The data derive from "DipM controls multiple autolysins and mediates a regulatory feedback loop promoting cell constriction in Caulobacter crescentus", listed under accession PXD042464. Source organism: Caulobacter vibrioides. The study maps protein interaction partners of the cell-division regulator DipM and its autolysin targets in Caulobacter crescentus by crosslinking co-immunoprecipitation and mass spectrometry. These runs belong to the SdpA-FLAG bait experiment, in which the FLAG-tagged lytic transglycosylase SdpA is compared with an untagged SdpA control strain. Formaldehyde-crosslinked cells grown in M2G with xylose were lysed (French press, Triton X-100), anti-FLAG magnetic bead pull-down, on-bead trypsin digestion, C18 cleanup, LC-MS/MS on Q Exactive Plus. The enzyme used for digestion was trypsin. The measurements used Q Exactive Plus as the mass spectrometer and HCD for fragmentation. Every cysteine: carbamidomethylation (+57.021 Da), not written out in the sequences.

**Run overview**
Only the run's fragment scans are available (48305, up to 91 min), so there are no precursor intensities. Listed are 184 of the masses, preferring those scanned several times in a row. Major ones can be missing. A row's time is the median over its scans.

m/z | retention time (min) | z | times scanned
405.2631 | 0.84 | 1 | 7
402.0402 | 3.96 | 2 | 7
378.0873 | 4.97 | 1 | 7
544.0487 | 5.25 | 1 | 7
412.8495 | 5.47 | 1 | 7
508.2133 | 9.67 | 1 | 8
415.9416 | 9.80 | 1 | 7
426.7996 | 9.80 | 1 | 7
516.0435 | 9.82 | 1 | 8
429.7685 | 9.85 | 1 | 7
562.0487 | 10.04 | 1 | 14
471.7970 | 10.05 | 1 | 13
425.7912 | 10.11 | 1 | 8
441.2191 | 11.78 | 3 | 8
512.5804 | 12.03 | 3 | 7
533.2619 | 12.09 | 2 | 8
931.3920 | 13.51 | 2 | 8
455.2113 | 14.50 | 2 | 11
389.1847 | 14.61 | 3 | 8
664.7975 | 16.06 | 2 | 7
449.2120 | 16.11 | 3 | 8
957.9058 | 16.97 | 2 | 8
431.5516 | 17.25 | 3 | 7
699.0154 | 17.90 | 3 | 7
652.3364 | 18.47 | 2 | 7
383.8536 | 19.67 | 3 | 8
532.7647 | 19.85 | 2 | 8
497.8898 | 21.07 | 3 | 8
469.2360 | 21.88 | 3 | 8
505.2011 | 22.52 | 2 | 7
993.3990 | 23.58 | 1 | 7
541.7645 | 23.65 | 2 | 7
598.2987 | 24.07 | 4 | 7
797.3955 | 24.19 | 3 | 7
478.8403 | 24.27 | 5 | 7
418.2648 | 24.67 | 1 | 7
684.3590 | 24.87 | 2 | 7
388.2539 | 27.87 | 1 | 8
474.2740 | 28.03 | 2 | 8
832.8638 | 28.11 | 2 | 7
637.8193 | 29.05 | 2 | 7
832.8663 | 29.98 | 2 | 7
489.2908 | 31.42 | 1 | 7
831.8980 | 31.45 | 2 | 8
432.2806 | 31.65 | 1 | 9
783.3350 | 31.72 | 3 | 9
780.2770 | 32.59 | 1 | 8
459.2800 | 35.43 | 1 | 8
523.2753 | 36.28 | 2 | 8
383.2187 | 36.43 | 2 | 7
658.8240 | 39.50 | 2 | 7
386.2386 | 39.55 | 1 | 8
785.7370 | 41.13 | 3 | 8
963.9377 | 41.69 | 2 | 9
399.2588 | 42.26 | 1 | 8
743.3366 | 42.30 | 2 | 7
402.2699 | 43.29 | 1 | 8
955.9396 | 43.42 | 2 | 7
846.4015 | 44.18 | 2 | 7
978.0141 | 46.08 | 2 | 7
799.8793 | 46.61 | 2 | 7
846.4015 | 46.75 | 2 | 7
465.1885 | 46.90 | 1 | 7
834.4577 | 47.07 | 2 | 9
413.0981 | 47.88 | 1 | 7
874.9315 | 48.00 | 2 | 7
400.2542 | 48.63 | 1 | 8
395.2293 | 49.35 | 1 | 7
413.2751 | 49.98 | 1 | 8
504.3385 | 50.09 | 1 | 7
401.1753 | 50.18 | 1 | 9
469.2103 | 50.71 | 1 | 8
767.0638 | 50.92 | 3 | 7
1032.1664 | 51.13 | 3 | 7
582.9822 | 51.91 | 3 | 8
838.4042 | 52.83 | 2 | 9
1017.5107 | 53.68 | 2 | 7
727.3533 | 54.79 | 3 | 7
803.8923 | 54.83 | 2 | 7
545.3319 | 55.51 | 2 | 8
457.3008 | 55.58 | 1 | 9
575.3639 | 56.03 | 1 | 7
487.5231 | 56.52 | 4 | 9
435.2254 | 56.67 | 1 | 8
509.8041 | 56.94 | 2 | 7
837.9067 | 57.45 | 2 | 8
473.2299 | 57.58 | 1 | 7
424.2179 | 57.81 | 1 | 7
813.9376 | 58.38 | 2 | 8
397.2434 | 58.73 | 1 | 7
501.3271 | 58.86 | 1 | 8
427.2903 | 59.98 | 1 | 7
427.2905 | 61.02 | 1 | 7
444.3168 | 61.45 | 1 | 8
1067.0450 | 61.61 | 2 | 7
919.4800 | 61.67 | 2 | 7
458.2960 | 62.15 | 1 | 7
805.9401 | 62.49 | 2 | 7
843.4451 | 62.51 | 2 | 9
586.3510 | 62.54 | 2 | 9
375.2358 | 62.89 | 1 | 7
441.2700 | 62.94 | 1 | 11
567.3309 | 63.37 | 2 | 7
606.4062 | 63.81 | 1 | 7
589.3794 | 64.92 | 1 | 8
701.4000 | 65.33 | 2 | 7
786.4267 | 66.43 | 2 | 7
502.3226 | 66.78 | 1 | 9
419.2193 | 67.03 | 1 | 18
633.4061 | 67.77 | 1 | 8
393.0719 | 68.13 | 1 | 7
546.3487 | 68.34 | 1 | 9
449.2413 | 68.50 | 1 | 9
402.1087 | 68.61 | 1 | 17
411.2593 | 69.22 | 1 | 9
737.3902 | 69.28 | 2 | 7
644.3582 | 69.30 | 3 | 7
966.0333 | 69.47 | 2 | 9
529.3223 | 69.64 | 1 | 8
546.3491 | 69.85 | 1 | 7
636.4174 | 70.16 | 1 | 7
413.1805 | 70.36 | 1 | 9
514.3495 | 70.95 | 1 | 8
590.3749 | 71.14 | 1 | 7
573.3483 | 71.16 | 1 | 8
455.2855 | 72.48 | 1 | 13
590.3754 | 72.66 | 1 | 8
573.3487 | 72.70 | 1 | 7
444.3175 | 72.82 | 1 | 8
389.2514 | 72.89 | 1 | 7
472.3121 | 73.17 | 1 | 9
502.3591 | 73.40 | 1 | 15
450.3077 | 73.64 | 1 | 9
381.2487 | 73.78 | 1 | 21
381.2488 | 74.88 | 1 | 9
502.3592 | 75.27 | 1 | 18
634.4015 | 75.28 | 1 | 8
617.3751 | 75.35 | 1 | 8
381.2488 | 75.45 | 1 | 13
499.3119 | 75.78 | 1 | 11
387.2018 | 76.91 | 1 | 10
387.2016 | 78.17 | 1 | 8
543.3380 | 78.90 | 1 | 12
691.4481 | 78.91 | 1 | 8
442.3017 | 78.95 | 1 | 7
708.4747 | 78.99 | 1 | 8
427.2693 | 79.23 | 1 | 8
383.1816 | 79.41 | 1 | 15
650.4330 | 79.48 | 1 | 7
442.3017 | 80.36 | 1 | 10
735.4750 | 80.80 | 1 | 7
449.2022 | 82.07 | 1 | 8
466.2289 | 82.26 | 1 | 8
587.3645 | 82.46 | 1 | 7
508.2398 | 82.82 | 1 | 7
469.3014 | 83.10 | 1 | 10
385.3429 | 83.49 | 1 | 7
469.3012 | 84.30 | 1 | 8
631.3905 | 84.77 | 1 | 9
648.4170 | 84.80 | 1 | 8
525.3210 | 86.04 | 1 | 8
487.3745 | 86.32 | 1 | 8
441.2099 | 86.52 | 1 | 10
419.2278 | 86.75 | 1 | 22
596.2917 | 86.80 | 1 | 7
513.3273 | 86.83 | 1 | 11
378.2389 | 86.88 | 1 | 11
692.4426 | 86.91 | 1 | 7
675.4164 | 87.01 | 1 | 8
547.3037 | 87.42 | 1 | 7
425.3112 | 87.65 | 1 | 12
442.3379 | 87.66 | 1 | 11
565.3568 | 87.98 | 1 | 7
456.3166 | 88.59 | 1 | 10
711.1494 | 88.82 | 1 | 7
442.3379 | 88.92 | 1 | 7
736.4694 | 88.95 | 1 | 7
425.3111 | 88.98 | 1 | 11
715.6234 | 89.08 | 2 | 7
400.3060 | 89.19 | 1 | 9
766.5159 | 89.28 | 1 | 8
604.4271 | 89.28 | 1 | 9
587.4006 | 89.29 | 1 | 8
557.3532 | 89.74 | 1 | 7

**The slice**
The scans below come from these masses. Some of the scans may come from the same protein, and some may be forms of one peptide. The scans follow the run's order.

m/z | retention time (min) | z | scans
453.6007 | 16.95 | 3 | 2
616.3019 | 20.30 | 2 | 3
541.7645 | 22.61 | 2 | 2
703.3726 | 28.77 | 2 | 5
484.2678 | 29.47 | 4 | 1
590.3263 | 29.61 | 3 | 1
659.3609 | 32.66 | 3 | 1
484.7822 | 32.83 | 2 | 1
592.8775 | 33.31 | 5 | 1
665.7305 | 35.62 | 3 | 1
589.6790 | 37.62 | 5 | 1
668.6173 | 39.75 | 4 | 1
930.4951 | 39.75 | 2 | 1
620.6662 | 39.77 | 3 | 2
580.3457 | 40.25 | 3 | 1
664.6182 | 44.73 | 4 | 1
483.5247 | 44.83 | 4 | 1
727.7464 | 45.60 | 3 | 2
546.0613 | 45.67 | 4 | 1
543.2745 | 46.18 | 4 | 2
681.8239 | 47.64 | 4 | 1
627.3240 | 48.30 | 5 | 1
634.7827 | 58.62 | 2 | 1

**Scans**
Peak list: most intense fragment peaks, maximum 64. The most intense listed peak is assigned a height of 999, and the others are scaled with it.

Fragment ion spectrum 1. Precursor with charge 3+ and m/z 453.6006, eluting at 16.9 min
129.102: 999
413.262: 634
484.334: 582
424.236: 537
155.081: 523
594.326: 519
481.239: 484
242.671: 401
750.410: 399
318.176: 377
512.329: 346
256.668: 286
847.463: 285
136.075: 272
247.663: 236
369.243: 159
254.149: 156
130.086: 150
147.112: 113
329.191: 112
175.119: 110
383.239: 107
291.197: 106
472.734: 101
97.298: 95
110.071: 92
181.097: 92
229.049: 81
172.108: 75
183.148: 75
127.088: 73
Potential peptides:
1. RAGKVPGVLYGGGK - very high, 99%
Protein: Large ribosomal subunit protein bL25 (rplY, B8GZU9)
Fragment annotation:
129.102: 999 (y_1-18)
413.262: 634 (b_4)
484.334: 582 (a_5)
424.236: 537 (y_9^2+)
155.081: 523 (PG internal)
594.326: 519 (y_6)
481.239: 484 (y_5)
242.671: 401 (n/a)
750.410: 399 (y_8)
318.176: 377 (y_4)
512.329: 346 (b_5)
256.668: 286 (b_5^2+)
847.463: 285 (y_9)
136.075: 272 (immonium Y)
247.663: 236 (b_5-18^2+)
369.243: 159 (n/a)
254.149: 156 (VPG internal)
130.086: 150 (y_1-17)
147.112: 113 (y_1)
329.191: 112 (n/a)
175.119: 110 (n/a)
383.239: 107 (b_8^2+)
291.197: 106 (n/a)
472.734: 101 (n/a)
97.298: 95 (n/a)
110.071: 92 (n/a)
181.097: 92 (n/a)
229.049: 81 (n/a)
172.108: 75 (n/a)
183.148: 75 (n/a)
127.088: 73 (PG-28 internal)

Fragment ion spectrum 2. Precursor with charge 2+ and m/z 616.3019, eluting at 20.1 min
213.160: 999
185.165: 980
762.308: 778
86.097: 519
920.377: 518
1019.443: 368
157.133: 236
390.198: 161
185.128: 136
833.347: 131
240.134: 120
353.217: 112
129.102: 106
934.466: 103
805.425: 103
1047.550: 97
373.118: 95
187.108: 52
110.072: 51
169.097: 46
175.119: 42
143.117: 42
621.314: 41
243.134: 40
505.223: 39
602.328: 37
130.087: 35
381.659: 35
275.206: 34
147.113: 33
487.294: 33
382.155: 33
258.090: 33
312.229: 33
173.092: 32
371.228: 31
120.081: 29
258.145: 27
Potential peptides:
1. VLVSAPCDGADK - very high, 99%
Protein: Glyceraldehyde 3-phosphate dehydrogenase (CCNA_03358, A0A0H3CEP3)
Fragment annotation:
213.160: 999 (b_2)
185.165: 980 (a_2)
762.308: 778 (y_7)
86.097: 519 (immonium L/I)
920.377: 518 (y_9)
1019.443: 368 (y_10)
157.133: 236 (n/a)
390.198: 161 (y_4)
185.128: 136 (n/a)
833.347: 131 (y_8)
240.134: 120 (VSA-18 internal)
353.217: 112 (n/a)
129.102: 106 (y_1-18)
934.466: 103 (n/a)
805.425: 103 (n/a)
1047.550: 97 (n/a)
373.118: 95 (PCD internal)
187.108: 52 (VS internal)
110.072: 51 (n/a)
169.097: 46 (AP internal)
175.119: 42 (n/a)
143.117: 42 (n/a)
621.314: 41 (n/a)
243.134: 40 (n/a)
505.223: 39 (y_5)
602.328: 37 (n/a)
130.087: 35 (y_1-17)
381.659: 35 (y_7^2+)
275.206: 34 (n/a)
147.113: 33 (y_1)
487.294: 33 (n/a)
382.155: 33 (n/a)
258.090: 33 (PC internal)
312.229: 33 (b_3)
173.092: 32 (n/a)
371.228: 31 (LVSA internal)
120.081: 29 (n/a)
258.145: 27 (VSA internal)

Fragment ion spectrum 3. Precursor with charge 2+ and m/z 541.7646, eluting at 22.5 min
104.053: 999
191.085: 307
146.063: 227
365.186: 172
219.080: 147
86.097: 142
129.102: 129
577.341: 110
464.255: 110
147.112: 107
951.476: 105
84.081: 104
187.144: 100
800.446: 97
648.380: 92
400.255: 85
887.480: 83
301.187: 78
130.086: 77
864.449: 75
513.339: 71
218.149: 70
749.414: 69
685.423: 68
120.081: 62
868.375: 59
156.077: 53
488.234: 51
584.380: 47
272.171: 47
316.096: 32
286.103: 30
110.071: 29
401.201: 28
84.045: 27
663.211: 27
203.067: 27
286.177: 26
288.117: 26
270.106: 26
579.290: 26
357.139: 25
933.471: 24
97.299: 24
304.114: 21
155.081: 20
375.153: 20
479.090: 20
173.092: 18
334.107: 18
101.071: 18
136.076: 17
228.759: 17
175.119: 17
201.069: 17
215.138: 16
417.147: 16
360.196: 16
Potential peptides:
1. MSDTALVM[+15.9949]AK - very high, 99%
Protein: Glyceraldehyde 3-phosphate dehydrogenase (CCNA_03358, A0A0H3CEP3)
Fragment annotation:
104.053: 999 (immonium M)
191.085: 307 (a_2)
146.063: 227 (n/a)
365.186: 172 (y_3)
219.080: 147 (b_2)
86.097: 142 (immonium L/I)
129.102: 129 (y_1-18)
577.341: 110 (y_5)
464.255: 110 (y_4)
147.112: 107 (y_1)
951.476: 105 (y_9)
84.081: 104 (immonium K-17)
187.144: 100 (n/a)
800.446: 97 (n/a)
648.380: 92 (y_6)
400.255: 85 (y_4-64)
887.480: 83 (y_9-64)
301.187: 78 (y_3-64)
130.086: 77 (y_1-17)
864.449: 75 (y_8)
513.339: 71 (y_5-64)
218.149: 70 (y_2)
749.414: 69 (y_7)
685.423: 68 (y_7-64)
120.081: 62 (n/a)
868.375: 59 (n/a)
156.077: 53 (n/a)
488.234: 51 (n/a)
584.380: 47 (y_6-64)
272.171: 47 (n/a)
316.096: 32 (b_3-18)
286.103: 30 (SDT-18 internal)
110.071: 29 (n/a)
401.201: 28 (DTAL internal)
84.045: 27 (n/a)
663.211: 27 (n/a)
203.067: 27 (SD internal)
286.177: 26 (TAL internal)
288.117: 26 (DTA internal)
270.106: 26 (DTA-18 internal)
579.290: 26 (n/a)
357.139: 25 (n/a)
933.471: 24 (y_9-18)
97.299: 24 (n/a)
304.114: 21 (SDT internal)
155.081: 20 (TA-18 internal)
375.153: 20 (SDTA internal)
479.090: 20 (n/a)
173.092: 18 (TA internal)
334.107: 18 (b_3)
101.071: 18 (n/a)
136.076: 17 (n/a)
228.759: 17 (n/a)
175.119: 17 (n/a)
201.069: 17 (b_2-18)
215.138: 16 (n/a)
417.147: 16 (b_4-18)
360.196: 16 (LVM[+15.9949] internal)

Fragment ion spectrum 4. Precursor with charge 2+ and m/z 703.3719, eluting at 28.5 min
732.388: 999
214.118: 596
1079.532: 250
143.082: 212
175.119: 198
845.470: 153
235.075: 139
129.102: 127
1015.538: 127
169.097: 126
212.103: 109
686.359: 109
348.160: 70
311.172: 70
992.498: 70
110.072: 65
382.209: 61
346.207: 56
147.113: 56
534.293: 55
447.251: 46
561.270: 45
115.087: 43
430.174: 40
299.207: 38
Potential peptides:
1. AAALSM[+15.9949]IPTSTGAAK - very high, 99%
Protein: Glyceraldehyde 3-phosphate dehydrogenase (CCNA_03358, A0A0H3CEP3)
Fragment annotation:
732.388: 999 (y_8)
214.118: 596 (b_3)
1079.532: 250 (y_11)
143.082: 212 (b_2)
175.119: 198 (n/a)
845.470: 153 (y_9)
235.075: 139 (SM[+15.9949] internal)
129.102: 127 (y_1-18)
1015.538: 127 (y_11-64)
169.097: 126 (n/a)
212.103: 109 (n/a)
686.359: 109 (n/a)
348.160: 70 (LSM[+15.9949] internal)
311.172: 70 (n/a)
992.498: 70 (y_10)
110.072: 65 (n/a)
382.209: 61 (n/a)
346.207: 56 (y_4)
147.113: 56 (y_1)
534.293: 55 (y_6)
447.251: 46 (y_5)
561.270: 45 (b_6)
115.087: 43 (a_2)
430.174: 40 (n/a)
299.207: 38 (n/a)

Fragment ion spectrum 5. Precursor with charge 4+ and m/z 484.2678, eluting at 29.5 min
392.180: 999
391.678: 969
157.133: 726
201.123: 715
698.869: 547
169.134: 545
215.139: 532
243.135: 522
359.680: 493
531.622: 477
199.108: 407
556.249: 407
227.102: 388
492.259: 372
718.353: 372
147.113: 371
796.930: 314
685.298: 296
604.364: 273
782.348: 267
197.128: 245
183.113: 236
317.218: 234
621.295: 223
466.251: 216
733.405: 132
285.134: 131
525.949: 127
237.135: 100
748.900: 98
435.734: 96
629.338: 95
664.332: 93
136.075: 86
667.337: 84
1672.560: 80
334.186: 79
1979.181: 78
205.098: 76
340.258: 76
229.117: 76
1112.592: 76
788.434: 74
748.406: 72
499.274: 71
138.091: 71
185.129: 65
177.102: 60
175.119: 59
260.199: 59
Potential peptides:
1. IEVPVHFKNHETSVGLK - very high, 99%
Protein: Large ribosomal subunit protein bL25 (rplY, B8GZU9)
Fragment annotation:
392.180: 999 (n/a)
391.678: 969 (n/a)
157.133: 726 (n/a)
201.123: 715 (n/a)
698.869: 547 (y_12^2+)
169.134: 545 (n/a)
215.139: 532 (a_2)
243.135: 522 (b_2)
359.680: 493 (n/a)
531.622: 477 (y_14^3+)
199.108: 407 (n/a)
556.249: 407 (n/a)
227.102: 388 (n/a)
492.259: 372 (n/a)
718.353: 372 (n/a)
147.113: 371 (y_1)
796.930: 314 (y_14^2+)
685.298: 296 (n/a)
604.364: 273 (y_6)
782.348: 267 (n/a)
197.128: 245 (n/a)
183.113: 236 (n/a)
317.218: 234 (y_3)
621.295: 223 (n/a)
466.251: 216 (y_12^3+)
733.405: 132 (y_7)
285.134: 131 (n/a)
525.949: 127 (n/a)
237.135: 100 (n/a)
748.900: 98 (n/a)
435.734: 96 (y_8^2+)
629.338: 95 (n/a)
664.332: 93 (n/a)
136.075: 86 (n/a)
667.337: 84 (n/a)
1672.560: 80 (n/a)
334.186: 79 (PVH internal)
1979.181: 78 (n/a)
205.098: 76 (n/a)
340.258: 76 (n/a)
229.117: 76 (n/a)
1112.592: 76 (y_10)
788.434: 74 (n/a)
748.406: 72 (y_13^2+)
499.274: 71 (y_13^3+)
138.091: 71 (n/a)
185.129: 65 (n/a)
177.102: 60 (n/a)
175.119: 59 (n/a)
260.199: 59 (y_2)

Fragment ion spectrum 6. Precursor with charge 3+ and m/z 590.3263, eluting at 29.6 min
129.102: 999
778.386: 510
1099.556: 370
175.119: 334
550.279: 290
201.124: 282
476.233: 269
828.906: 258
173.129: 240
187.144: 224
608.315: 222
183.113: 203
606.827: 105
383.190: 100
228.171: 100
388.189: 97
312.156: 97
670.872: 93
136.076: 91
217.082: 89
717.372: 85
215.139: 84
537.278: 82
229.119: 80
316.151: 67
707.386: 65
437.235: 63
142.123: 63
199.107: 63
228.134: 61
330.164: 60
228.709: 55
Potential peptides:
1. ISEVKLPEGVKPAMDR - very high, 99%
Protein: Large ribosomal subunit protein bL25 (rplY, B8GZU9)
Fragment annotation:
129.102: 999 (n/a)
778.386: 510 (n/a)
1099.556: 370 (y_10)
175.119: 334 (y_1)
550.279: 290 (y_10^2+)
201.124: 282 (b_2)
476.233: 269 (n/a)
828.906: 258 (n/a)
173.129: 240 (a_2)
187.144: 224 (n/a)
608.315: 222 (n/a)
183.113: 203 (b_2-18)
606.827: 105 (y_11^2+)
383.190: 100 (PEGV internal)
228.171: 100 (n/a)
388.189: 97 (n/a)
312.156: 97 (b_3-18)
670.872: 93 (y_12^2+)
136.076: 91 (n/a)
217.082: 89 (n/a)
717.372: 85 (y_6)
215.139: 84 (n/a)
537.278: 82 (n/a)
229.119: 80 (n/a)
316.151: 67 (SEV internal)
707.386: 65 (n/a)
437.235: 63 (y_8^2+)
142.123: 63 (n/a)
199.107: 63 (n/a)
228.134: 61 (n/a)
330.164: 60 (b_3)
228.709: 55 (n/a)

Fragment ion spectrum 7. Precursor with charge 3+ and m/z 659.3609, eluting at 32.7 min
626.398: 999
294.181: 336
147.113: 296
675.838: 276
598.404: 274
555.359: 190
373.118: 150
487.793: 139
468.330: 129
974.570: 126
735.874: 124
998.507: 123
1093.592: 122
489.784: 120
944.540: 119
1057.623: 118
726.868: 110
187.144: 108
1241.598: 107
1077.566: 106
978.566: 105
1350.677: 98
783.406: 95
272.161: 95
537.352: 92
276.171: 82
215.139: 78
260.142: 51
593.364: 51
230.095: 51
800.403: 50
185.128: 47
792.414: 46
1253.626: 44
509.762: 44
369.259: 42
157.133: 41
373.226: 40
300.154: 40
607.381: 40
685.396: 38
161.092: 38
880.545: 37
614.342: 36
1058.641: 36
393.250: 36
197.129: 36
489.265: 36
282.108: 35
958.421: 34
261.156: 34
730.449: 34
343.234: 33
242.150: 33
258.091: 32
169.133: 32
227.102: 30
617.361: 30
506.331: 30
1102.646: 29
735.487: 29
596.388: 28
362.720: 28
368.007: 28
Potential peptides:
1. RVLVSAPCDGADKTIVFK - very high, 99%
Protein: Glyceraldehyde 3-phosphate dehydrogenase (CCNA_03358, A0A0H3CEP3)
Fragment annotation:
626.398: 999 (b_6)
294.181: 336 (y_2)
147.113: 296 (y_1)
675.838: 276 (y_12^2+)
598.404: 274 (a_6)
555.359: 190 (b_5)
373.118: 150 (PCD internal)
487.793: 139 (n/a)
468.330: 129 (b_4)
974.570: 126 (n/a)
735.874: 124 (b_14^2+)
998.507: 123 (b_9)
1093.592: 122 (y_10)
489.784: 120 (y_9^2+)
944.540: 119 (n/a)
1057.623: 118 (n/a)
726.868: 110 (b_14-18^2+)
187.144: 108 (TI-28 internal)
1241.598: 107 (b_12)
1077.566: 106 (n/a)
978.566: 105 (y_9)
1350.677: 98 (y_12)
783.406: 95 (b_15-18^2+)
272.161: 95 (n/a)
537.352: 92 (b_5-18)
276.171: 82 (y_2-18)
215.139: 78 (TI internal)
260.142: 51 (n/a)
593.364: 51 (n/a)
230.095: 51 (PC-28 internal)
800.403: 50 (n/a)
185.128: 47 (n/a)
792.414: 46 (b_15^2+)
1253.626: 44 (y_11)
509.762: 44 (n/a)
369.259: 42 (b_3)
157.133: 41 (n/a)
373.226: 40 (n/a)
300.154: 40 (n/a)
607.381: 40 (y_5)
685.396: 38 (n/a)
161.092: 38 (n/a)
880.545: 37 (n/a)
614.342: 36 (n/a)
1058.641: 36 (n/a)
393.250: 36 (y_3)
197.129: 36 (y_3^2+)
489.265: 36 (n/a)
282.108: 35 (n/a)
958.421: 34 (n/a)
261.156: 34 (n/a)
730.449: 34 (n/a)
343.234: 33 (KTI internal)
242.150: 33 (n/a)
258.091: 32 (PC internal)
169.133: 32 (n/a)
227.102: 30 (n/a)
617.361: 30 (n/a)
506.331: 30 (y_4)
1102.646: 29 (n/a)
735.487: 29 (n/a)
596.388: 28 (n/a)
362.720: 28 (n/a)
368.007: 28 (n/a)

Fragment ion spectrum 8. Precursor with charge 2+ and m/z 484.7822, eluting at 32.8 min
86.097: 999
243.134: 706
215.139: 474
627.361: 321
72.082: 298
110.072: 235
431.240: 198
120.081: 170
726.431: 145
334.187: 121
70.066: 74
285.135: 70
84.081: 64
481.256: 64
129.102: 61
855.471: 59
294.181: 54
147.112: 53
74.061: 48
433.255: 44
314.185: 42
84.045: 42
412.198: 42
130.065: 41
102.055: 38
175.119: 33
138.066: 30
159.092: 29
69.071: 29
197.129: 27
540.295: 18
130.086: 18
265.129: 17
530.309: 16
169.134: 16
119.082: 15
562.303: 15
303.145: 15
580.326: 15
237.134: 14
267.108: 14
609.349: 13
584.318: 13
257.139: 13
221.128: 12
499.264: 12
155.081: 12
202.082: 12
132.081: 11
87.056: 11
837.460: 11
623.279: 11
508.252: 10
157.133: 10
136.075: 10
Compared with scan 5, the neutral mass is about 965.49 Da lighter. Recurring here: scan 5's b_2 and y_1. Shifted by that mass, divided by the ion's charge: that scan's y_14^2+ to 314.185 (y_5^2+ here).
Potential peptides:
1. IEVPVHFK - very high, 99%
Protein: Large ribosomal subunit protein bL25 (rplY, B8GZU9)
Fragment annotation:
86.097: 999 (immonium L/I)
243.134: 706 (b_2)
215.139: 474 (a_2)
627.361: 321 (y_5)
72.082: 298 (immonium V)
110.072: 235 (immonium H)
431.240: 198 (y_3)
120.081: 170 (immonium F)
726.431: 145 (y_6)
334.187: 121 (PVH internal)
70.066: 74 (immonium P)
285.135: 70 (HF internal)
84.081: 64 (immonium K-17)
481.256: 64 (PVHF internal)
129.102: 61 (y_1-18)
855.471: 59 (y_7)
294.181: 54 (y_2)
147.112: 53 (y_1)
74.061: 48 (n/a)
433.255: 44 (VPVH internal)
314.185: 42 (y_5^2+)
84.045: 42 (immonium E-18)
412.198: 42 (n/a)
130.065: 41 (n/a)
102.055: 38 (immonium E)
175.119: 33 (n/a)
138.066: 30 (n/a)
159.092: 29 (n/a)
69.071: 29 (n/a)
197.129: 27 (VP internal)
540.295: 18 (n/a)
130.086: 18 (y_1-17)
265.129: 17 (n/a)
530.309: 16 (y_4)
169.134: 16 (VP-28 internal)
119.082: 15 (n/a)
562.303: 15 (n/a)
303.145: 15 (n/a)
580.326: 15 (n/a)
237.134: 14 (VH internal)
267.108: 14 (n/a)
609.349: 13 (n/a)
584.318: 13 (n/a)
257.139: 13 (HF-28 internal)
221.128: 12 (n/a)
499.264: 12 (n/a)
155.081: 12 (n/a)
202.082: 12 (n/a)
132.081: 11 (n/a)
87.056: 11 (n/a)
837.460: 11 (y_7-18)
623.279: 11 (n/a)
508.252: 10 (n/a)
157.133: 10 (n/a)
136.075: 10 (n/a)

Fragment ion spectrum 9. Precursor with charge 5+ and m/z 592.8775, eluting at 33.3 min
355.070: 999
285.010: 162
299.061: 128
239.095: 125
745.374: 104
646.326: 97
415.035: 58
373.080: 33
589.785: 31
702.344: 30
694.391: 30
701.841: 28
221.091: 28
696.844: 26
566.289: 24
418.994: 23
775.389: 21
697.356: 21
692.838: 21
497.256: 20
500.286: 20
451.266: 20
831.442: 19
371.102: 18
Potential peptides:
1. GYM[+15.9949]TTIHSYTGDQPTLDTMHKDLYR - high, 90%
Protein: Glyceraldehyde 3-phosphate dehydrogenase (CCNA_03358, A0A0H3CEP3)
Fragment annotation:
355.070: 999 (n/a)
285.010: 162 (n/a)
299.061: 128 (n/a)
239.095: 125 (n/a)
745.374: 104 (y_12^2+)
646.326: 97 (y_10^2+)
415.035: 58 (n/a)
373.080: 33 (n/a)
589.785: 31 (y_9^2+)
702.344: 30 (n/a)
694.391: 30 (y_5)
701.841: 28 (n/a)
221.091: 28 (b_2)
696.844: 26 (y_11^2+)
566.289: 24 (y_4)
418.994: 23 (n/a)
775.389: 21 (n/a)
697.356: 21 (n/a)
692.838: 21 (n/a)
497.256: 20 (y_12^3+)
500.286: 20 (n/a)
451.266: 20 (y_3)
831.442: 19 (y_6)
371.102: 18 (n/a)

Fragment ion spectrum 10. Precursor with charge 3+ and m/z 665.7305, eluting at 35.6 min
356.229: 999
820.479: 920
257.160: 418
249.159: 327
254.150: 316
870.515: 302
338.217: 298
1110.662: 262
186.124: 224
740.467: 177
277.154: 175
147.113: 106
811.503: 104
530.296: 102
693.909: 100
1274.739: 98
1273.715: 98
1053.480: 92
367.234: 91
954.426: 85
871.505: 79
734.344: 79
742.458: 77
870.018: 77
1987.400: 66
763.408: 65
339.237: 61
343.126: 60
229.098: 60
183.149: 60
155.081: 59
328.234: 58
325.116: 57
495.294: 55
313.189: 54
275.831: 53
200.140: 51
Potential peptides:
1. AGKVPGVLYGGGKAPVNIAVK - high, 90%
Protein: Large ribosomal subunit protein bL25 (rplY, B8GZU9)
Fragment annotation:
356.229: 999 (b_4)
820.479: 920 (y_17^2+)
257.160: 418 (b_3)
249.159: 327 (LY-28 internal)
254.150: 316 (VPG internal)
870.515: 302 (n/a)
338.217: 298 (b_4-18)
1110.662: 262 (y_12)
186.124: 224 (GK internal)
740.467: 177 (y_7)
277.154: 175 (LY internal)
147.113: 106 (y_1)
811.503: 104 (y_8)
530.296: 102 (PGVLY internal)
693.909: 100 (y_14^2+)
1274.739: 98 (n/a)
1273.715: 98 (y_13)
1053.480: 92 (n/a)
367.234: 91 (PGVL internal)
954.426: 85 (n/a)
871.505: 79 (n/a)
734.344: 79 (n/a)
742.458: 77 (n/a)
870.018: 77 (y_18^2+)
1987.400: 66 (n/a)
763.408: 65 (n/a)
339.237: 61 (n/a)
343.126: 60 (n/a)
229.098: 60 (n/a)
183.149: 60 (n/a)
155.081: 59 (PG internal)
328.234: 58 (a_4)
325.116: 57 (n/a)
495.294: 55 (PVNIA internal)
313.189: 54 (n/a)
275.831: 53 (n/a)
200.140: 51 (KA internal)

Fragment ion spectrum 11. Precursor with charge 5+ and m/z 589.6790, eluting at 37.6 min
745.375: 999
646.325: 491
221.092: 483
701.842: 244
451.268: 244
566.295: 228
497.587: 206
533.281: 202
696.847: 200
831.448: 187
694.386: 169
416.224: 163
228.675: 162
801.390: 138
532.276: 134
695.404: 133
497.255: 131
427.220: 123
Compared with scan 9, the neutral mass is about 15.99 Da lighter. Recurring here: scan 9's y_3, y_4, y_5, y_6, y_10^2+, y_11^2+, y_12^2+ and y_12^3+.
Potential peptides:
1. GYMTTIHSYTGDQPTLDTMHKDLYR - high, 90%
Protein: Glyceraldehyde 3-phosphate dehydrogenase (CCNA_03358, A0A0H3CEP3)
Fragment annotation:
745.375: 999 (y_12^2+)
646.325: 491 (y_10^2+)
221.092: 483 (b_2)
701.842: 244 (n/a)
451.268: 244 (y_3)
566.295: 228 (y_4)
497.587: 206 (y_12^3+ M+1)
533.281: 202 (n/a)
696.847: 200 (y_11^2+)
831.448: 187 (y_6)
694.386: 169 (y_5)
416.224: 163 (y_6^2+)
228.675: 162 (n/a)
801.390: 138 (n/a)
532.276: 134 (y_8^2+)
695.404: 133 (n/a)
497.255: 131 (y_12^3+)
427.220: 123 (PTLD internal)

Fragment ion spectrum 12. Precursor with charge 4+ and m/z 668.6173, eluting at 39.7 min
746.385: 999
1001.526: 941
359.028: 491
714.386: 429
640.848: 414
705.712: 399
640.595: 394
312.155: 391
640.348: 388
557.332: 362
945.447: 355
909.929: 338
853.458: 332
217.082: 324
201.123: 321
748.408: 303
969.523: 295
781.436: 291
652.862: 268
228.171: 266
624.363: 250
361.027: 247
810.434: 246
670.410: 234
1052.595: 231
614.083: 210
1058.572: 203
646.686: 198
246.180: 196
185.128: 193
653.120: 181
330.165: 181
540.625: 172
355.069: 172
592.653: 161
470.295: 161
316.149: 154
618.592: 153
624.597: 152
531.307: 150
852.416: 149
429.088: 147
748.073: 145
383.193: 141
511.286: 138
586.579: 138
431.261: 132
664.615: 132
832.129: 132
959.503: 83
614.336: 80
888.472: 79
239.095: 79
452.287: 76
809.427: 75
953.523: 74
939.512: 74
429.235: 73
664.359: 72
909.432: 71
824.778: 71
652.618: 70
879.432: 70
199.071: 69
Relative to scan 6, this peptide measures about 902.48 Da heavier. The peaks in common include that scan's b_2 and b_3. Moved by the same mass, divided by the ion's charge: scan 6's y_8^2+ to 888.472 (y_16^2+ here), y_10^2+ to 1001.526 (y_18^2+ here).
Potential peptides:
1. ISEVKLPEGVKPAM[+15.9949]DRDFVIANVK - very high, 99%
Protein: Large ribosomal subunit protein bL25 (rplY, B8GZU9)
Fragment annotation:
746.385: 999 (y_13^2+)
1001.526: 941 (y_18^2+)
359.028: 491 (n/a)
714.386: 429 (y_13-64^2+)
640.848: 414 (y_23^4+ M+2)
705.712: 399 (y_19^3+)
640.595: 394 (y_23^4+ M+1)
312.155: 391 (b_3-18)
640.348: 388 (y_23^4+)
557.332: 362 (b_5)
945.447: 355 (n/a)
909.929: 338 (n/a)
853.458: 332 (y_23^3+)
217.082: 324 (SE internal)
201.123: 321 (b_2)
748.408: 303 (b_14^2+)
969.523: 295 (y_18-64^2+)
781.436: 291 (y_21^3+)
652.862: 268 (n/a)
228.171: 266 (y_2-18)
624.363: 250 (n/a)
361.027: 247 (n/a)
810.434: 246 (y_14^2+)
670.410: 234 (b_6)
1052.595: 231 (b_10)
614.083: 210 (n/a)
1058.572: 203 (n/a)
646.686: 198 (n/a)
246.180: 196 (y_2)
185.128: 193 (IA internal)
653.120: 181 (n/a)
330.165: 181 (b_3)
540.625: 172 (y_14^3+)
355.069: 172 (n/a)
592.653: 161 (y_16^3+)
470.295: 161 (EVKL internal)
316.149: 154 (SEV internal)
618.592: 153 (y_22^4+)
624.597: 152 (n/a)
531.307: 150 (y_9^2+)
852.416: 149 (n/a)
429.088: 147 (n/a)
748.073: 145 (n/a)
383.193: 141 (PEGV internal)
511.286: 138 (PEGVK internal)
586.579: 138 (n/a)
431.261: 132 (y_4)
664.615: 132 (precursor-17^4+ M+1)
832.129: 132 (n/a)
959.503: 83 (n/a)
614.336: 80 (n/a)
888.472: 79 (y_16^2+)
239.095: 79 (n/a)
452.287: 76 (n/a)
809.427: 75 (b_22^3+)
953.523: 74 (b_9)
939.512: 74 (n/a)
429.235: 73 (b_4)
664.359: 72 (precursor-17^4+)
909.432: 71 (n/a)
824.778: 71 (n/a)
652.618: 70 (precursor-64^4+)
879.432: 70 (n/a)
199.071: 69 (SE-18 internal)

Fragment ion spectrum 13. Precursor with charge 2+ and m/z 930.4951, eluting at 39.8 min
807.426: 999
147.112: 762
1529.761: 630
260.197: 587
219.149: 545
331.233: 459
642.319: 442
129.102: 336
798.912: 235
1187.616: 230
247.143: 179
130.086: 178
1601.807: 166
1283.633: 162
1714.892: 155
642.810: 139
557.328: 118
Potential peptides:
1. FVPGRETTVAELNDALK - high, 90%
Protein: Glyceraldehyde 3-phosphate dehydrogenase (CCNA_03358, A0A0H3CEP3)
Fragment annotation:
807.426: 999 (y_15^2+)
147.112: 762 (y_1)
1529.761: 630 (b_14)
260.197: 587 (y_2)
219.149: 545 (a_2)
331.233: 459 (y_3)
642.319: 442 (PGRETT internal)
129.102: 336 (y_1-18)
798.912: 235 (y_15-17^2+)
1187.616: 230 (b_11)
247.143: 179 (b_2)
130.086: 178 (y_1-17)
1601.807: 166 (n/a)
1283.633: 162 (n/a)
1714.892: 155 (n/a)
642.810: 139 (n/a)
557.328: 118 (n/a)

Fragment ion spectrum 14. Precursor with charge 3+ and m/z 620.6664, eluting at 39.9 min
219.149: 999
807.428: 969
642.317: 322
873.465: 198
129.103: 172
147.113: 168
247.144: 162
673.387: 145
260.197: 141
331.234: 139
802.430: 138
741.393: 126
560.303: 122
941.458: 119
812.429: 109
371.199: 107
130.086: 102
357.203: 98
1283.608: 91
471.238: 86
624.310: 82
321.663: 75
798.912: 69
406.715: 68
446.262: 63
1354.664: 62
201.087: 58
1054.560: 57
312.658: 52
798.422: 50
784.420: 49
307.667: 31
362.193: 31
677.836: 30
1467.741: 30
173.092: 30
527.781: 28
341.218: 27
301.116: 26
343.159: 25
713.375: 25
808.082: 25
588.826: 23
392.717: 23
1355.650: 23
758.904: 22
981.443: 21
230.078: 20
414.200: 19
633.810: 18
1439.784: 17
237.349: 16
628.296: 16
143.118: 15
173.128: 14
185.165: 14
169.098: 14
The same neutral mass as scan 13, in a different charge state and at about the same time. Shared peaks include that scan's b_2, y_1, y_2, y_3 and y_15^2+.
Potential peptides:
1. FVPGRETTVAELNDALK - very high, 99%
Protein: Glyceraldehyde 3-phosphate dehydrogenase (CCNA_03358, A0A0H3CEP3)
Fragment annotation:
219.149: 999 (a_2)
807.428: 969 (y_15^2+)
642.317: 322 (PGRETT internal)
873.465: 198 (y_8)
129.103: 172 (y_1-18)
147.113: 168 (y_1)
247.144: 162 (b_2)
673.387: 145 (y_6)
260.197: 141 (y_2)
331.234: 139 (y_3)
802.430: 138 (y_7)
741.393: 126 (n/a)
560.303: 122 (y_5)
941.458: 119 (n/a)
812.429: 109 (n/a)
371.199: 107 (n/a)
130.086: 102 (y_1-17)
357.203: 98 (n/a)
1283.608: 91 (n/a)
471.238: 86 (n/a)
624.310: 82 (n/a)
321.663: 75 (n/a)
798.912: 69 (y_15-17^2+)
406.715: 68 (n/a)
446.262: 63 (y_4)
1354.664: 62 (n/a)
201.087: 58 (AE internal)
1054.560: 57 (n/a)
312.658: 52 (n/a)
798.422: 50 (y_15-18^2+)
784.420: 49 (y_7-18)
307.667: 31 (n/a)
362.193: 31 (n/a)
677.836: 30 (n/a)
1467.741: 30 (n/a)
173.092: 30 (AE-28 internal)
527.781: 28 (n/a)
341.218: 27 (n/a)
301.116: 26 (NDA internal)
343.159: 25 (LND internal)
713.375: 25 (n/a)
808.082: 25 (n/a)
588.826: 23 (n/a)
392.717: 23 (y_7-18^2+)
1355.650: 23 (n/a)
758.904: 22 (y_14^2+)
981.443: 21 (n/a)
230.078: 20 (ND internal)
414.200: 19 (LNDA internal)
633.810: 18 (n/a)
1439.784: 17 (n/a)
237.349: 16 (n/a)
628.296: 16 (n/a)
143.118: 15 (n/a)
173.128: 14 (n/a)
185.165: 14 (n/a)
169.098: 14 (n/a)

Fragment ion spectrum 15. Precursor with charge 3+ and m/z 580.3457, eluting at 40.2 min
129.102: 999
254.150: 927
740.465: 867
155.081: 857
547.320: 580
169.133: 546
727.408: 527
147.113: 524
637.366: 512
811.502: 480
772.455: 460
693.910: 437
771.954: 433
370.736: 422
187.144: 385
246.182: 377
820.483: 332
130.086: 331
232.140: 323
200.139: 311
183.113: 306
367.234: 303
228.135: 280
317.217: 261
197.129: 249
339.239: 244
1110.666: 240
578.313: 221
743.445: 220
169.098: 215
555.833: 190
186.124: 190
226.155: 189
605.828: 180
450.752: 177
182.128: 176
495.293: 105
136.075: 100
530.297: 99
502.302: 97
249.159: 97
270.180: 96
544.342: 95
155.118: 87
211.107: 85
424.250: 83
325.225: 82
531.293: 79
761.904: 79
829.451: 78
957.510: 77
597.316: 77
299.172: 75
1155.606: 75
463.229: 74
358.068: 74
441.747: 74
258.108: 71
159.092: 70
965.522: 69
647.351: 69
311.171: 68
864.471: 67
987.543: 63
Against scan 10, this peptide measures about 256.15 Da lighter. Recurring here: scan 10's y_1, y_7, y_8, y_12, y_14^2+ and y_17^2+.
Potential peptides:
1. VPGVLYGGGKAPVNIAVK - very high, 99%
Protein: Large ribosomal subunit protein bL25 (rplY, B8GZU9)
Fragment annotation:
129.102: 999 (y_1-18)
254.150: 927 (b_3)
740.465: 867 (y_7)
155.081: 857 (PG internal)
547.320: 580 (y_12-17^2+)
169.133: 546 (a_2)
727.408: 527 (n/a)
147.113: 524 (y_1)
637.366: 512 (y_13^2+)
811.502: 480 (y_8)
772.455: 460 (y_16^2+ M+1)
693.910: 437 (y_14^2+)
771.954: 433 (y_16^2+)
370.736: 422 (y_7^2+)
187.144: 385 (n/a)
246.182: 377 (y_2)
820.483: 332 (y_17^2+)
130.086: 331 (y_1-17)
232.140: 323 (n/a)
200.139: 311 (KA internal)
183.113: 306 (n/a)
367.234: 303 (PGVL internal)
228.135: 280 (NI internal)
317.217: 261 (y_3)
197.129: 249 (b_2)
339.239: 244 (n/a)
1110.666: 240 (y_12)
578.313: 221 (n/a)
743.445: 220 (y_15^2+)
169.098: 215 (AP internal)
555.833: 190 (y_12^2+)
186.124: 190 (GK internal)
226.155: 189 (a_3)
605.828: 180 (n/a)
450.752: 177 (n/a)
182.128: 176 (n/a)
495.293: 105 (PVNIA internal)
136.075: 100 (immonium Y)
530.297: 99 (PGVLY internal)
502.302: 97 (n/a)
249.159: 97 (n/a)
270.180: 96 (GVL internal)
544.342: 95 (y_5)
155.118: 87 (n/a)
211.107: 85 (n/a)
424.250: 83 (n/a)
325.225: 82 (n/a)
531.293: 79 (n/a)
761.904: 79 (n/a)
829.451: 78 (n/a)
957.510: 77 (n/a)
597.316: 77 (n/a)
299.172: 75 (NIA internal)
1155.606: 75 (n/a)
463.229: 74 (n/a)
358.068: 74 (n/a)
441.747: 74 (n/a)
258.108: 71 (n/a)
159.092: 70 (n/a)
965.522: 69 (n/a)
647.351: 69 (n/a)
311.171: 68 (PVN internal)
864.471: 67 (n/a)
987.543: 63 (n/a)

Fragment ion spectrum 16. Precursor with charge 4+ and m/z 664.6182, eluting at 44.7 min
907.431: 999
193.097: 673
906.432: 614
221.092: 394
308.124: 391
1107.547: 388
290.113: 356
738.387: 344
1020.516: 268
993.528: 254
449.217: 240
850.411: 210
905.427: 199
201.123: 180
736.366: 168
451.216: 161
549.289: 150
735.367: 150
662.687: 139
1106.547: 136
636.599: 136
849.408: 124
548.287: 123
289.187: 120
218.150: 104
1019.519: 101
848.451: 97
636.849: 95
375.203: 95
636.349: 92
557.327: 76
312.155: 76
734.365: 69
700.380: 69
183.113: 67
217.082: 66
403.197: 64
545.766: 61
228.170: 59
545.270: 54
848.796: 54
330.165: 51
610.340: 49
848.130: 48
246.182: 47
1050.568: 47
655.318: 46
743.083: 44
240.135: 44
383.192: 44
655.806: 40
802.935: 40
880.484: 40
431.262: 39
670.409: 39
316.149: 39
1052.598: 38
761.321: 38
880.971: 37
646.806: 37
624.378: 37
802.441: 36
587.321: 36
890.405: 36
Relative to scan 12, the neutral mass is about 16.00 Da lighter. The peaks in common include that scan's b_2, b_3, b_5, b_6, b_10, y_2 and y_4. Shifted by that mass, divided by the ion's charge: scan 12's y_13^2+ to 738.387, y_14^2+ to 802.441, y_16^2+ to 880.484, y_16^3+ to 587.321, y_18^2+ to 993.528.
Potential peptides:
1. ISEVKLPEGVKPAMDRDFVIANVK - high, 90%
Protein: Large ribosomal subunit protein bL25 (rplY, B8GZU9)
Fragment annotation:
907.431: 999 (n/a)
193.097: 673 (n/a)
906.432: 614 (n/a)
221.092: 394 (n/a)
308.124: 391 (n/a)
1107.547: 388 (n/a)
290.113: 356 (n/a)
738.387: 344 (y_13^2+)
1020.516: 268 (n/a)
993.528: 254 (y_18^2+)
449.217: 240 (n/a)
850.411: 210 (n/a)
905.427: 199 (n/a)
201.123: 180 (b_2)
736.366: 168 (n/a)
451.216: 161 (n/a)
549.289: 150 (n/a)
735.367: 150 (n/a)
662.687: 139 (y_18^3+)
1106.547: 136 (n/a)
636.599: 136 (y_23^4+ M+1)
849.408: 124 (n/a)
548.287: 123 (n/a)
289.187: 120 (n/a)
218.150: 104 (n/a)
1019.519: 101 (n/a)
848.451: 97 (n/a)
636.849: 95 (y_23^4+ M+2)
375.203: 95 (n/a)
636.349: 92 (y_23^4+)
557.327: 76 (b_5)
312.155: 76 (b_3-18)
734.365: 69 (n/a)
700.380: 69 (y_19^3+)
183.113: 67 (b_2-18)
217.082: 66 (n/a)
403.197: 64 (n/a)
545.766: 61 (n/a)
228.170: 59 (y_2-18)
545.270: 54 (n/a)
848.796: 54 (n/a)
330.165: 51 (b_3)
610.340: 49 (n/a)
848.130: 48 (y_23^3+)
246.182: 47 (y_2)
1050.568: 47 (n/a)
655.318: 46 (n/a)
743.083: 44 (y_20^3+)
240.135: 44 (n/a)
383.192: 44 (n/a)
655.806: 40 (n/a)
802.935: 40 (n/a)
880.484: 40 (y_16^2+)
431.262: 39 (y_4)
670.409: 39 (b_6)
316.149: 39 (n/a)
1052.598: 38 (b_10)
761.321: 38 (n/a)
880.971: 37 (n/a)
646.806: 37 (n/a)
624.378: 37 (n/a)
802.441: 36 (y_14^2+)
587.321: 36 (y_16^3+)
890.405: 36 (n/a)
Probably mixed in: GYSLGNWVCAAK [z=2] - 218.150 -> y_2, 221.092 -> b_2, 289.187 -> y_3, 308.124 -> b_3, 449.217 -> y_4, 548.287 -> y_5, 734.365 -> y_6, 905.427 -> y_8

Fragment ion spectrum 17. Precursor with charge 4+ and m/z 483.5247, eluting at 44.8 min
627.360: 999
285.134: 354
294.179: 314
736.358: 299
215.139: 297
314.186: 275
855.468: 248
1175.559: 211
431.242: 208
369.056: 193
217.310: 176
Compared with scan 8, this peptide measures about 962.52 Da heavier. Shared peaks include scan 8's y_2, y_3, y_5, y_5^2+ and y_7.
Potential peptides:
1. VDEHQLIKIEVPVHFK - high, 90%
Protein: Large ribosomal subunit protein bL25 (rplY, B8GZU9)
Fragment annotation:
627.360: 999 (y_5)
285.134: 354 (HF internal)
294.179: 314 (y_2)
736.358: 299 (n/a)
215.139: 297 (n/a)
314.186: 275 (y_5^2+)
855.468: 248 (y_7)
1175.559: 211 (n/a)
431.242: 208 (y_3)
369.056: 193 (n/a)
217.310: 176 (n/a)

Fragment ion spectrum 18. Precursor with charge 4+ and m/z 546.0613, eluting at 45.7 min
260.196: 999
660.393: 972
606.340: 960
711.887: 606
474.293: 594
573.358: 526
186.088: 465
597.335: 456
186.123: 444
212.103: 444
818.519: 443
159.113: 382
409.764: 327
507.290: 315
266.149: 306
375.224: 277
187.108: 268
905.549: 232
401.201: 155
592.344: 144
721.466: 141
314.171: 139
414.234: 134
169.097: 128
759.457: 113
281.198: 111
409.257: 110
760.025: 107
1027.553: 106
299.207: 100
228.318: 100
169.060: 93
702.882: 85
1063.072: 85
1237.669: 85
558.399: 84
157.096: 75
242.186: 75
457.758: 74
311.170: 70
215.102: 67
Potential peptides:
1. GKLDGSSIRVPTPNVSVVDLK - very high, 99%
Protein: Glyceraldehyde 3-phosphate dehydrogenase (CCNA_03358, A0A0H3CEP3)
Fragment annotation:
260.196: 999 (y_2)
660.393: 972 (y_6)
606.340: 960 (b_12^2+)
711.887: 606 (b_14^2+)
474.293: 594 (y_4)
573.358: 526 (y_5)
186.088: 465 (n/a)
597.335: 456 (b_12-18^2+)
186.123: 444 (b_2)
212.103: 444 (PN internal)
818.519: 443 (n/a)
159.113: 382 (VS-28 internal)
409.764: 327 (n/a)
507.290: 315 (b_10^2+)
266.149: 306 (n/a)
375.224: 277 (y_3)
187.108: 268 (VS internal)
905.549: 232 (n/a)
401.201: 155 (SVVD internal)
592.344: 144 (n/a)
721.466: 141 (n/a)
314.171: 139 (VVD internal)
414.234: 134 (b_4)
169.097: 128 (b_2-17)
759.457: 113 (y_7)
281.198: 111 (b_3-18)
409.257: 110 (n/a)
760.025: 107 (n/a)
1027.553: 106 (n/a)
299.207: 100 (b_3)
228.318: 100 (n/a)
169.060: 93 (n/a)
702.882: 85 (b_14-18^2+)
1063.072: 85 (n/a)
1237.669: 85 (n/a)
558.399: 84 (n/a)
157.096: 75 (n/a)
242.186: 75 (y_2-18)
457.758: 74 (b_9^2+)
311.170: 70 (PNV internal)
215.102: 67 (VD internal)

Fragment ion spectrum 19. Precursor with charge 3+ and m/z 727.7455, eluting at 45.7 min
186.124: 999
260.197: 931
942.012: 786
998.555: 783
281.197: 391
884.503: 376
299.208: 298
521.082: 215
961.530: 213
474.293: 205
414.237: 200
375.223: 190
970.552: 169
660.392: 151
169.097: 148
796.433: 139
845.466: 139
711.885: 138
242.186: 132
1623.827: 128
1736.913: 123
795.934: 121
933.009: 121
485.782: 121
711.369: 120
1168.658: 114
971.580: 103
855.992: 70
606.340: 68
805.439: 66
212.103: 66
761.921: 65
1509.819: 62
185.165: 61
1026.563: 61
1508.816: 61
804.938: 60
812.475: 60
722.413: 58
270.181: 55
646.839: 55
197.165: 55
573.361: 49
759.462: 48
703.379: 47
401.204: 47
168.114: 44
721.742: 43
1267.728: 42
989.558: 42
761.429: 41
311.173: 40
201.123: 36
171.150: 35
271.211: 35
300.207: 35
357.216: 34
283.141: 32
Same neutral mass as scan 18, at another charge and at about the same time. The peaks in common include that scan's b_12^2+, b_14^2+, y_2, y_3, y_4, y_5, y_6 and y_7.
Potential peptides:
1. GKLDGSSIRVPTPNVSVVDLK - very high, 99%
Protein: Glyceraldehyde 3-phosphate dehydrogenase (CCNA_03358, A0A0H3CEP3)
Fragment annotation:
186.124: 999 (b_2)
260.197: 931 (y_2)
942.012: 786 (y_18^2+)
998.555: 783 (y_19^2+)
281.197: 391 (b_3-18)
884.503: 376 (y_17^2+)
299.208: 298 (b_3)
521.082: 215 (n/a)
961.530: 213 (b_19^2+)
474.293: 205 (y_4)
414.237: 200 (b_4)
375.223: 190 (y_3)
970.552: 169 (y_9)
660.392: 151 (y_6)
169.097: 148 (b_2-17)
796.433: 139 (b_16-17^2+)
845.466: 139 (b_17-18^2+)
711.885: 138 (b_14^2+)
242.186: 132 (y_2-18)
1623.827: 128 (n/a)
1736.913: 123 (n/a)
795.934: 121 (b_16-18^2+)
933.009: 121 (y_18-18^2+)
485.782: 121 (y_9^2+)
711.369: 120 (n/a)
1168.658: 114 (y_11)
971.580: 103 (n/a)
855.992: 70 (y_16^2+)
606.340: 68 (b_12^2+)
805.439: 66 (b_16^2+ M+1)
212.103: 66 (PN internal)
761.921: 65 (n/a)
1509.819: 62 (n/a)
185.165: 61 (n/a)
1026.563: 61 (n/a)
1508.816: 61 (n/a)
804.938: 60 (b_16^2+)
812.475: 60 (y_15^2+)
722.413: 58 (n/a)
270.181: 55 (n/a)
646.839: 55 (n/a)
197.165: 55 (n/a)
573.361: 49 (y_5)
759.462: 48 (y_7)
703.379: 47 (b_14-17^2+)
401.204: 47 (SVVD internal)
168.114: 44 (b_2-18)
721.742: 43 (precursor-18^3+)
1267.728: 42 (y_12)
989.558: 42 (y_19-18^2+)
761.429: 41 (b_15^2+)
311.173: 40 (PNV internal)
201.123: 36 (SI internal)
171.150: 35 (n/a)
271.211: 35 (a_3)
300.207: 35 (n/a)
357.216: 34 (y_3-18)
283.141: 32 (n/a)

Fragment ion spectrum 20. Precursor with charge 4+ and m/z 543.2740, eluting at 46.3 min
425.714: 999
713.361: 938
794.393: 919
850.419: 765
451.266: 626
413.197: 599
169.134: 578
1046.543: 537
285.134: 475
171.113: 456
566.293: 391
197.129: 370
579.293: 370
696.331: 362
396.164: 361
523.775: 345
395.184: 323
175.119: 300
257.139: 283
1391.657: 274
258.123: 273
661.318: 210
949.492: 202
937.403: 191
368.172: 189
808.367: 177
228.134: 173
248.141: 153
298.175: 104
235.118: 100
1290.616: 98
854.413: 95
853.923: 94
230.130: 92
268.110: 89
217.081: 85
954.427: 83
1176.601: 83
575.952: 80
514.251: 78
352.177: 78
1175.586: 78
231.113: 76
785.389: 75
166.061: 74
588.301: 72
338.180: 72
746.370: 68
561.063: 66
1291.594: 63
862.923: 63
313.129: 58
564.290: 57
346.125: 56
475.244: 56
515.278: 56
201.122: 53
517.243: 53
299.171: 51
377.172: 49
Potential peptides:
1. AVQFHPVTDEPVHFDLYR - very high, 99%
Protein: Large ribosomal subunit protein bL25 (rplY, B8GZU9)
Fragment annotation:
425.714: 999 (y_6^2+)
713.361: 938 (y_5)
794.393: 919 (y_13^2+)
850.419: 765 (y_6)
451.266: 626 (y_3)
413.197: 599 (n/a)
169.134: 578 (PV-28 internal)
1046.543: 537 (y_8)
285.134: 475 (FH internal)
171.113: 456 (b_2)
566.293: 391 (y_4)
197.129: 370 (PV internal)
579.293: 370 (y_9-18^2+)
696.331: 362 (y_11^2+)
396.164: 361 (n/a)
523.775: 345 (y_8^2+)
395.184: 323 (n/a)
175.119: 300 (y_1)
257.139: 283 (FH-28 internal)
1391.657: 274 (y_11)
258.123: 273 (n/a)
661.318: 210 (n/a)
949.492: 202 (y_7)
937.403: 191 (n/a)
368.172: 189 (n/a)
808.367: 177 (n/a)
228.134: 173 (VQ internal)
248.141: 153 (n/a)
298.175: 104 (PVT internal)
235.118: 100 (HP internal)
1290.616: 98 (y_10)
854.413: 95 (y_14-17^2+)
853.923: 94 (y_14-18^2+)
230.130: 92 (n/a)
268.110: 89 (n/a)
217.081: 85 (TD internal)
954.427: 83 (n/a)
1176.601: 83 (n/a)
575.952: 80 (n/a)
514.251: 78 (n/a)
352.177: 78 (n/a)
1175.586: 78 (y_9)
231.113: 76 (n/a)
785.389: 75 (y_13-18^2+)
166.061: 74 (n/a)
588.301: 72 (y_9^2+)
338.180: 72 (y_2)
746.370: 68 (n/a)
561.063: 66 (n/a)
1291.594: 63 (n/a)
862.923: 63 (y_14^2+)
313.129: 58 (n/a)
564.290: 57 (n/a)
346.125: 56 (TDE internal)
475.244: 56 (y_7^2+)
515.278: 56 (n/a)
201.122: 53 (VT internal)
517.243: 53 (n/a)
299.171: 51 (b_3)
377.172: 49 (n/a)

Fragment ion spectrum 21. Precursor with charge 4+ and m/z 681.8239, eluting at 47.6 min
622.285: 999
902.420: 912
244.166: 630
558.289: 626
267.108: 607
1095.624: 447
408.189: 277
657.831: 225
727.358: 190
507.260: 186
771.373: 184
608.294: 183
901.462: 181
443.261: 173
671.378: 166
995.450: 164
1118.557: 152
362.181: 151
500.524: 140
Potential peptides:
1. YDSVHGRFPGVVTSGEDWIDVGM[+15.9949]GK - high, 90%
Protein: Glyceraldehyde 3-phosphate dehydrogenase (CCNA_03358, A0A0H3CEP3)
Fragment annotation:
622.285: 999 (y_6)
902.420: 912 (b_17^2+)
244.166: 630 (n/a)
558.289: 626 (y_6-64)
267.108: 607 (n/a)
1095.624: 447 (n/a)
408.189: 277 (y_4)
657.831: 225 (b_12^2+)
727.358: 190 (n/a)
507.260: 186 (y_5)
771.373: 184 (b_15-18^2+)
608.294: 183 (b_11^2+)
901.462: 181 (n/a)
443.261: 173 (y_5-64)
671.378: 166 (n/a)
995.450: 164 (b_18^2+)
1118.557: 152 (n/a)
362.181: 151 (n/a)
500.524: 140 (n/a)

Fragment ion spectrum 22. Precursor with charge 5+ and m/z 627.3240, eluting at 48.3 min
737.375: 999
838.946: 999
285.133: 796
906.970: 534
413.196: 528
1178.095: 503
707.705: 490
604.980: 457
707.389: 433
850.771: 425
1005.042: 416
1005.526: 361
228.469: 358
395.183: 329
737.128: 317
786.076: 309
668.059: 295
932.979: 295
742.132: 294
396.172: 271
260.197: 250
Potential peptides:
1. AVQFHPVTDEPVHFDLYRVDEHQLIK - low, 60%
2. something unlisted - low, 40%
Protein: Large ribosomal subunit protein bL25 (rplY, B8GZU9), if the peptide is right
Fragment annotation:
737.375: 999 (n/a)
838.946: 999 (n/a)
285.133: 796 (n/a)
906.970: 534 (y_14^2+)
413.196: 528 (QFH internal)
1178.095: 503 (n/a)
707.705: 490 (n/a)
604.980: 457 (y_14^3+)
707.389: 433 (y_11^2+)
850.771: 425 (y_21^3+)
1005.042: 416 (y_16^2+)
1005.526: 361 (n/a)
228.469: 358 (n/a)
395.183: 329 (n/a)
737.128: 317 (n/a)
786.076: 309 (n/a)
668.059: 295 (n/a)
932.979: 295 (n/a)
742.132: 294 (n/a)
396.172: 271 (n/a)
260.197: 250 (y_2)

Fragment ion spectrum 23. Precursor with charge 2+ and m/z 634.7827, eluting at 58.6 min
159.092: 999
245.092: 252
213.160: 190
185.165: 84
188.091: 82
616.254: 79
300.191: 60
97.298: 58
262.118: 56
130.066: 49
Potential peptides:
1. VLSWYDNEWG - moderate, 70%
2. something unlisted - very low, 30%
Protein: Glyceraldehyde 3-phosphate dehydrogenase (CCNA_03358, A0A0H3CEP3), if the peptide is right
Fragment annotation:
159.092: 999 (immonium W)
245.092: 252 (n/a)
213.160: 190 (b_2)
185.165: 84 (a_2)
188.091: 82 (n/a)
616.254: 79 (n/a)
300.191: 60 (b_3)
97.298: 58 (n/a)
262.118: 56 (y_2)
130.066: 49 (n/a)

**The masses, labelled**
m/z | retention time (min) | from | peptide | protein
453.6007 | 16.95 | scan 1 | RAGKVPGVLYGGGK | rplY
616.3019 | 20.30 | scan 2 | VLVSAPCDGADK | Glyceraldehyde 3-phosphate dehydrogenase (A0A0H3CEP3)
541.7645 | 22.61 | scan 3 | MSDTALVM[+15.9949]AK | Glyceraldehyde 3-phosphate dehydrogenase (A0A0H3CEP3)
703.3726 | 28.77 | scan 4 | AAALSM[+15.9949]IPTSTGAAK | Glyceraldehyde 3-phosphate dehydrogenase (A0A0H3CEP3)
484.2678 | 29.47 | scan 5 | IEVPVHFKNHETSVGLK | rplY
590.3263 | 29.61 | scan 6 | ISEVKLPEGVKPAMDR | rplY
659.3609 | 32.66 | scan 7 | RVLVSAPCDGADKTIVFK | Glyceraldehyde 3-phosphate dehydrogenase (A0A0H3CEP3)
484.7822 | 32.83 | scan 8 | IEVPVHFK | rplY
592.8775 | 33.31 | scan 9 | GYM[+15.9949]TTIHSYTGDQPTLDTMHKDLYR | Glyceraldehyde 3-phosphate dehydrogenase (A0A0H3CEP3)
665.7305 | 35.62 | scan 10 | AGKVPGVLYGGGKAPVNIAVK | rplY
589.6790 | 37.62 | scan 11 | GYMTTIHSYTGDQPTLDTMHKDLYR | Glyceraldehyde 3-phosphate dehydrogenase (A0A0H3CEP3)
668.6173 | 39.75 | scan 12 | ISEVKLPEGVKPAM[+15.9949]DRDFVIANVK | rplY
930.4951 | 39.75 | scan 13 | FVPGRETTVAELNDALK | Glyceraldehyde 3-phosphate dehydrogenase (A0A0H3CEP3)
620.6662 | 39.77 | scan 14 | FVPGRETTVAELNDALK | Glyceraldehyde 3-phosphate dehydrogenase (A0A0H3CEP3)
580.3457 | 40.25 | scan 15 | VPGVLYGGGKAPVNIAVK | rplY
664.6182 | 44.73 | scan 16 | ISEVKLPEGVKPAMDRDFVIANVK | rplY
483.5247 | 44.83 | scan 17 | VDEHQLIKIEVPVHFK | rplY
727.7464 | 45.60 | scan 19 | GKLDGSSIRVPTPNVSVVDLK | Glyceraldehyde 3-phosphate dehydrogenase (A0A0H3CEP3)
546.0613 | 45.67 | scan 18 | GKLDGSSIRVPTPNVSVVDLK | Glyceraldehyde 3-phosphate dehydrogenase (A0A0H3CEP3)
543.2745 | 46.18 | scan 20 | AVQFHPVTDEPVHFDLYR | rplY
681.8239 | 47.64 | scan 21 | YDSVHGRFPGVVTSGEDWIDVGM[+15.9949]GK | Glyceraldehyde 3-phosphate dehydrogenase (A0A0H3CEP3)
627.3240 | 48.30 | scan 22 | AVQFHPVTDEPVHFDLYRVDEHQLIK (uncertain) | rplY, if the peptide is right
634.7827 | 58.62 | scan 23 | VLSWYDNEWG (uncertain) | Glyceraldehyde 3-phosphate dehydrogenase (A0A0H3CEP3), if the peptide is right

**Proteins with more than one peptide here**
- Scans 1, 5, 6, 8, 10, 12, 15, 16, 17 and 20: 9 peptides of Large ribosomal subunit protein bL25 (rplY, B8GZU9). These scans cover residues 24-45, 78-120 and 160-183 of its 197 residues. Scan 22 may belong here too.
- Scans 2, 3, 4, 7, 9, 11, 13, 14, 18, 19 and 21: 8 peptides of Glyceraldehyde 3-phosphate dehydrogenase (CCNA_03358, A0A0H3CEP3). These scans cover residues 49-73, 118-135, 174-198, 201-215, 226-263 and 324-333 of its 335 residues. Scan 23 may belong here too.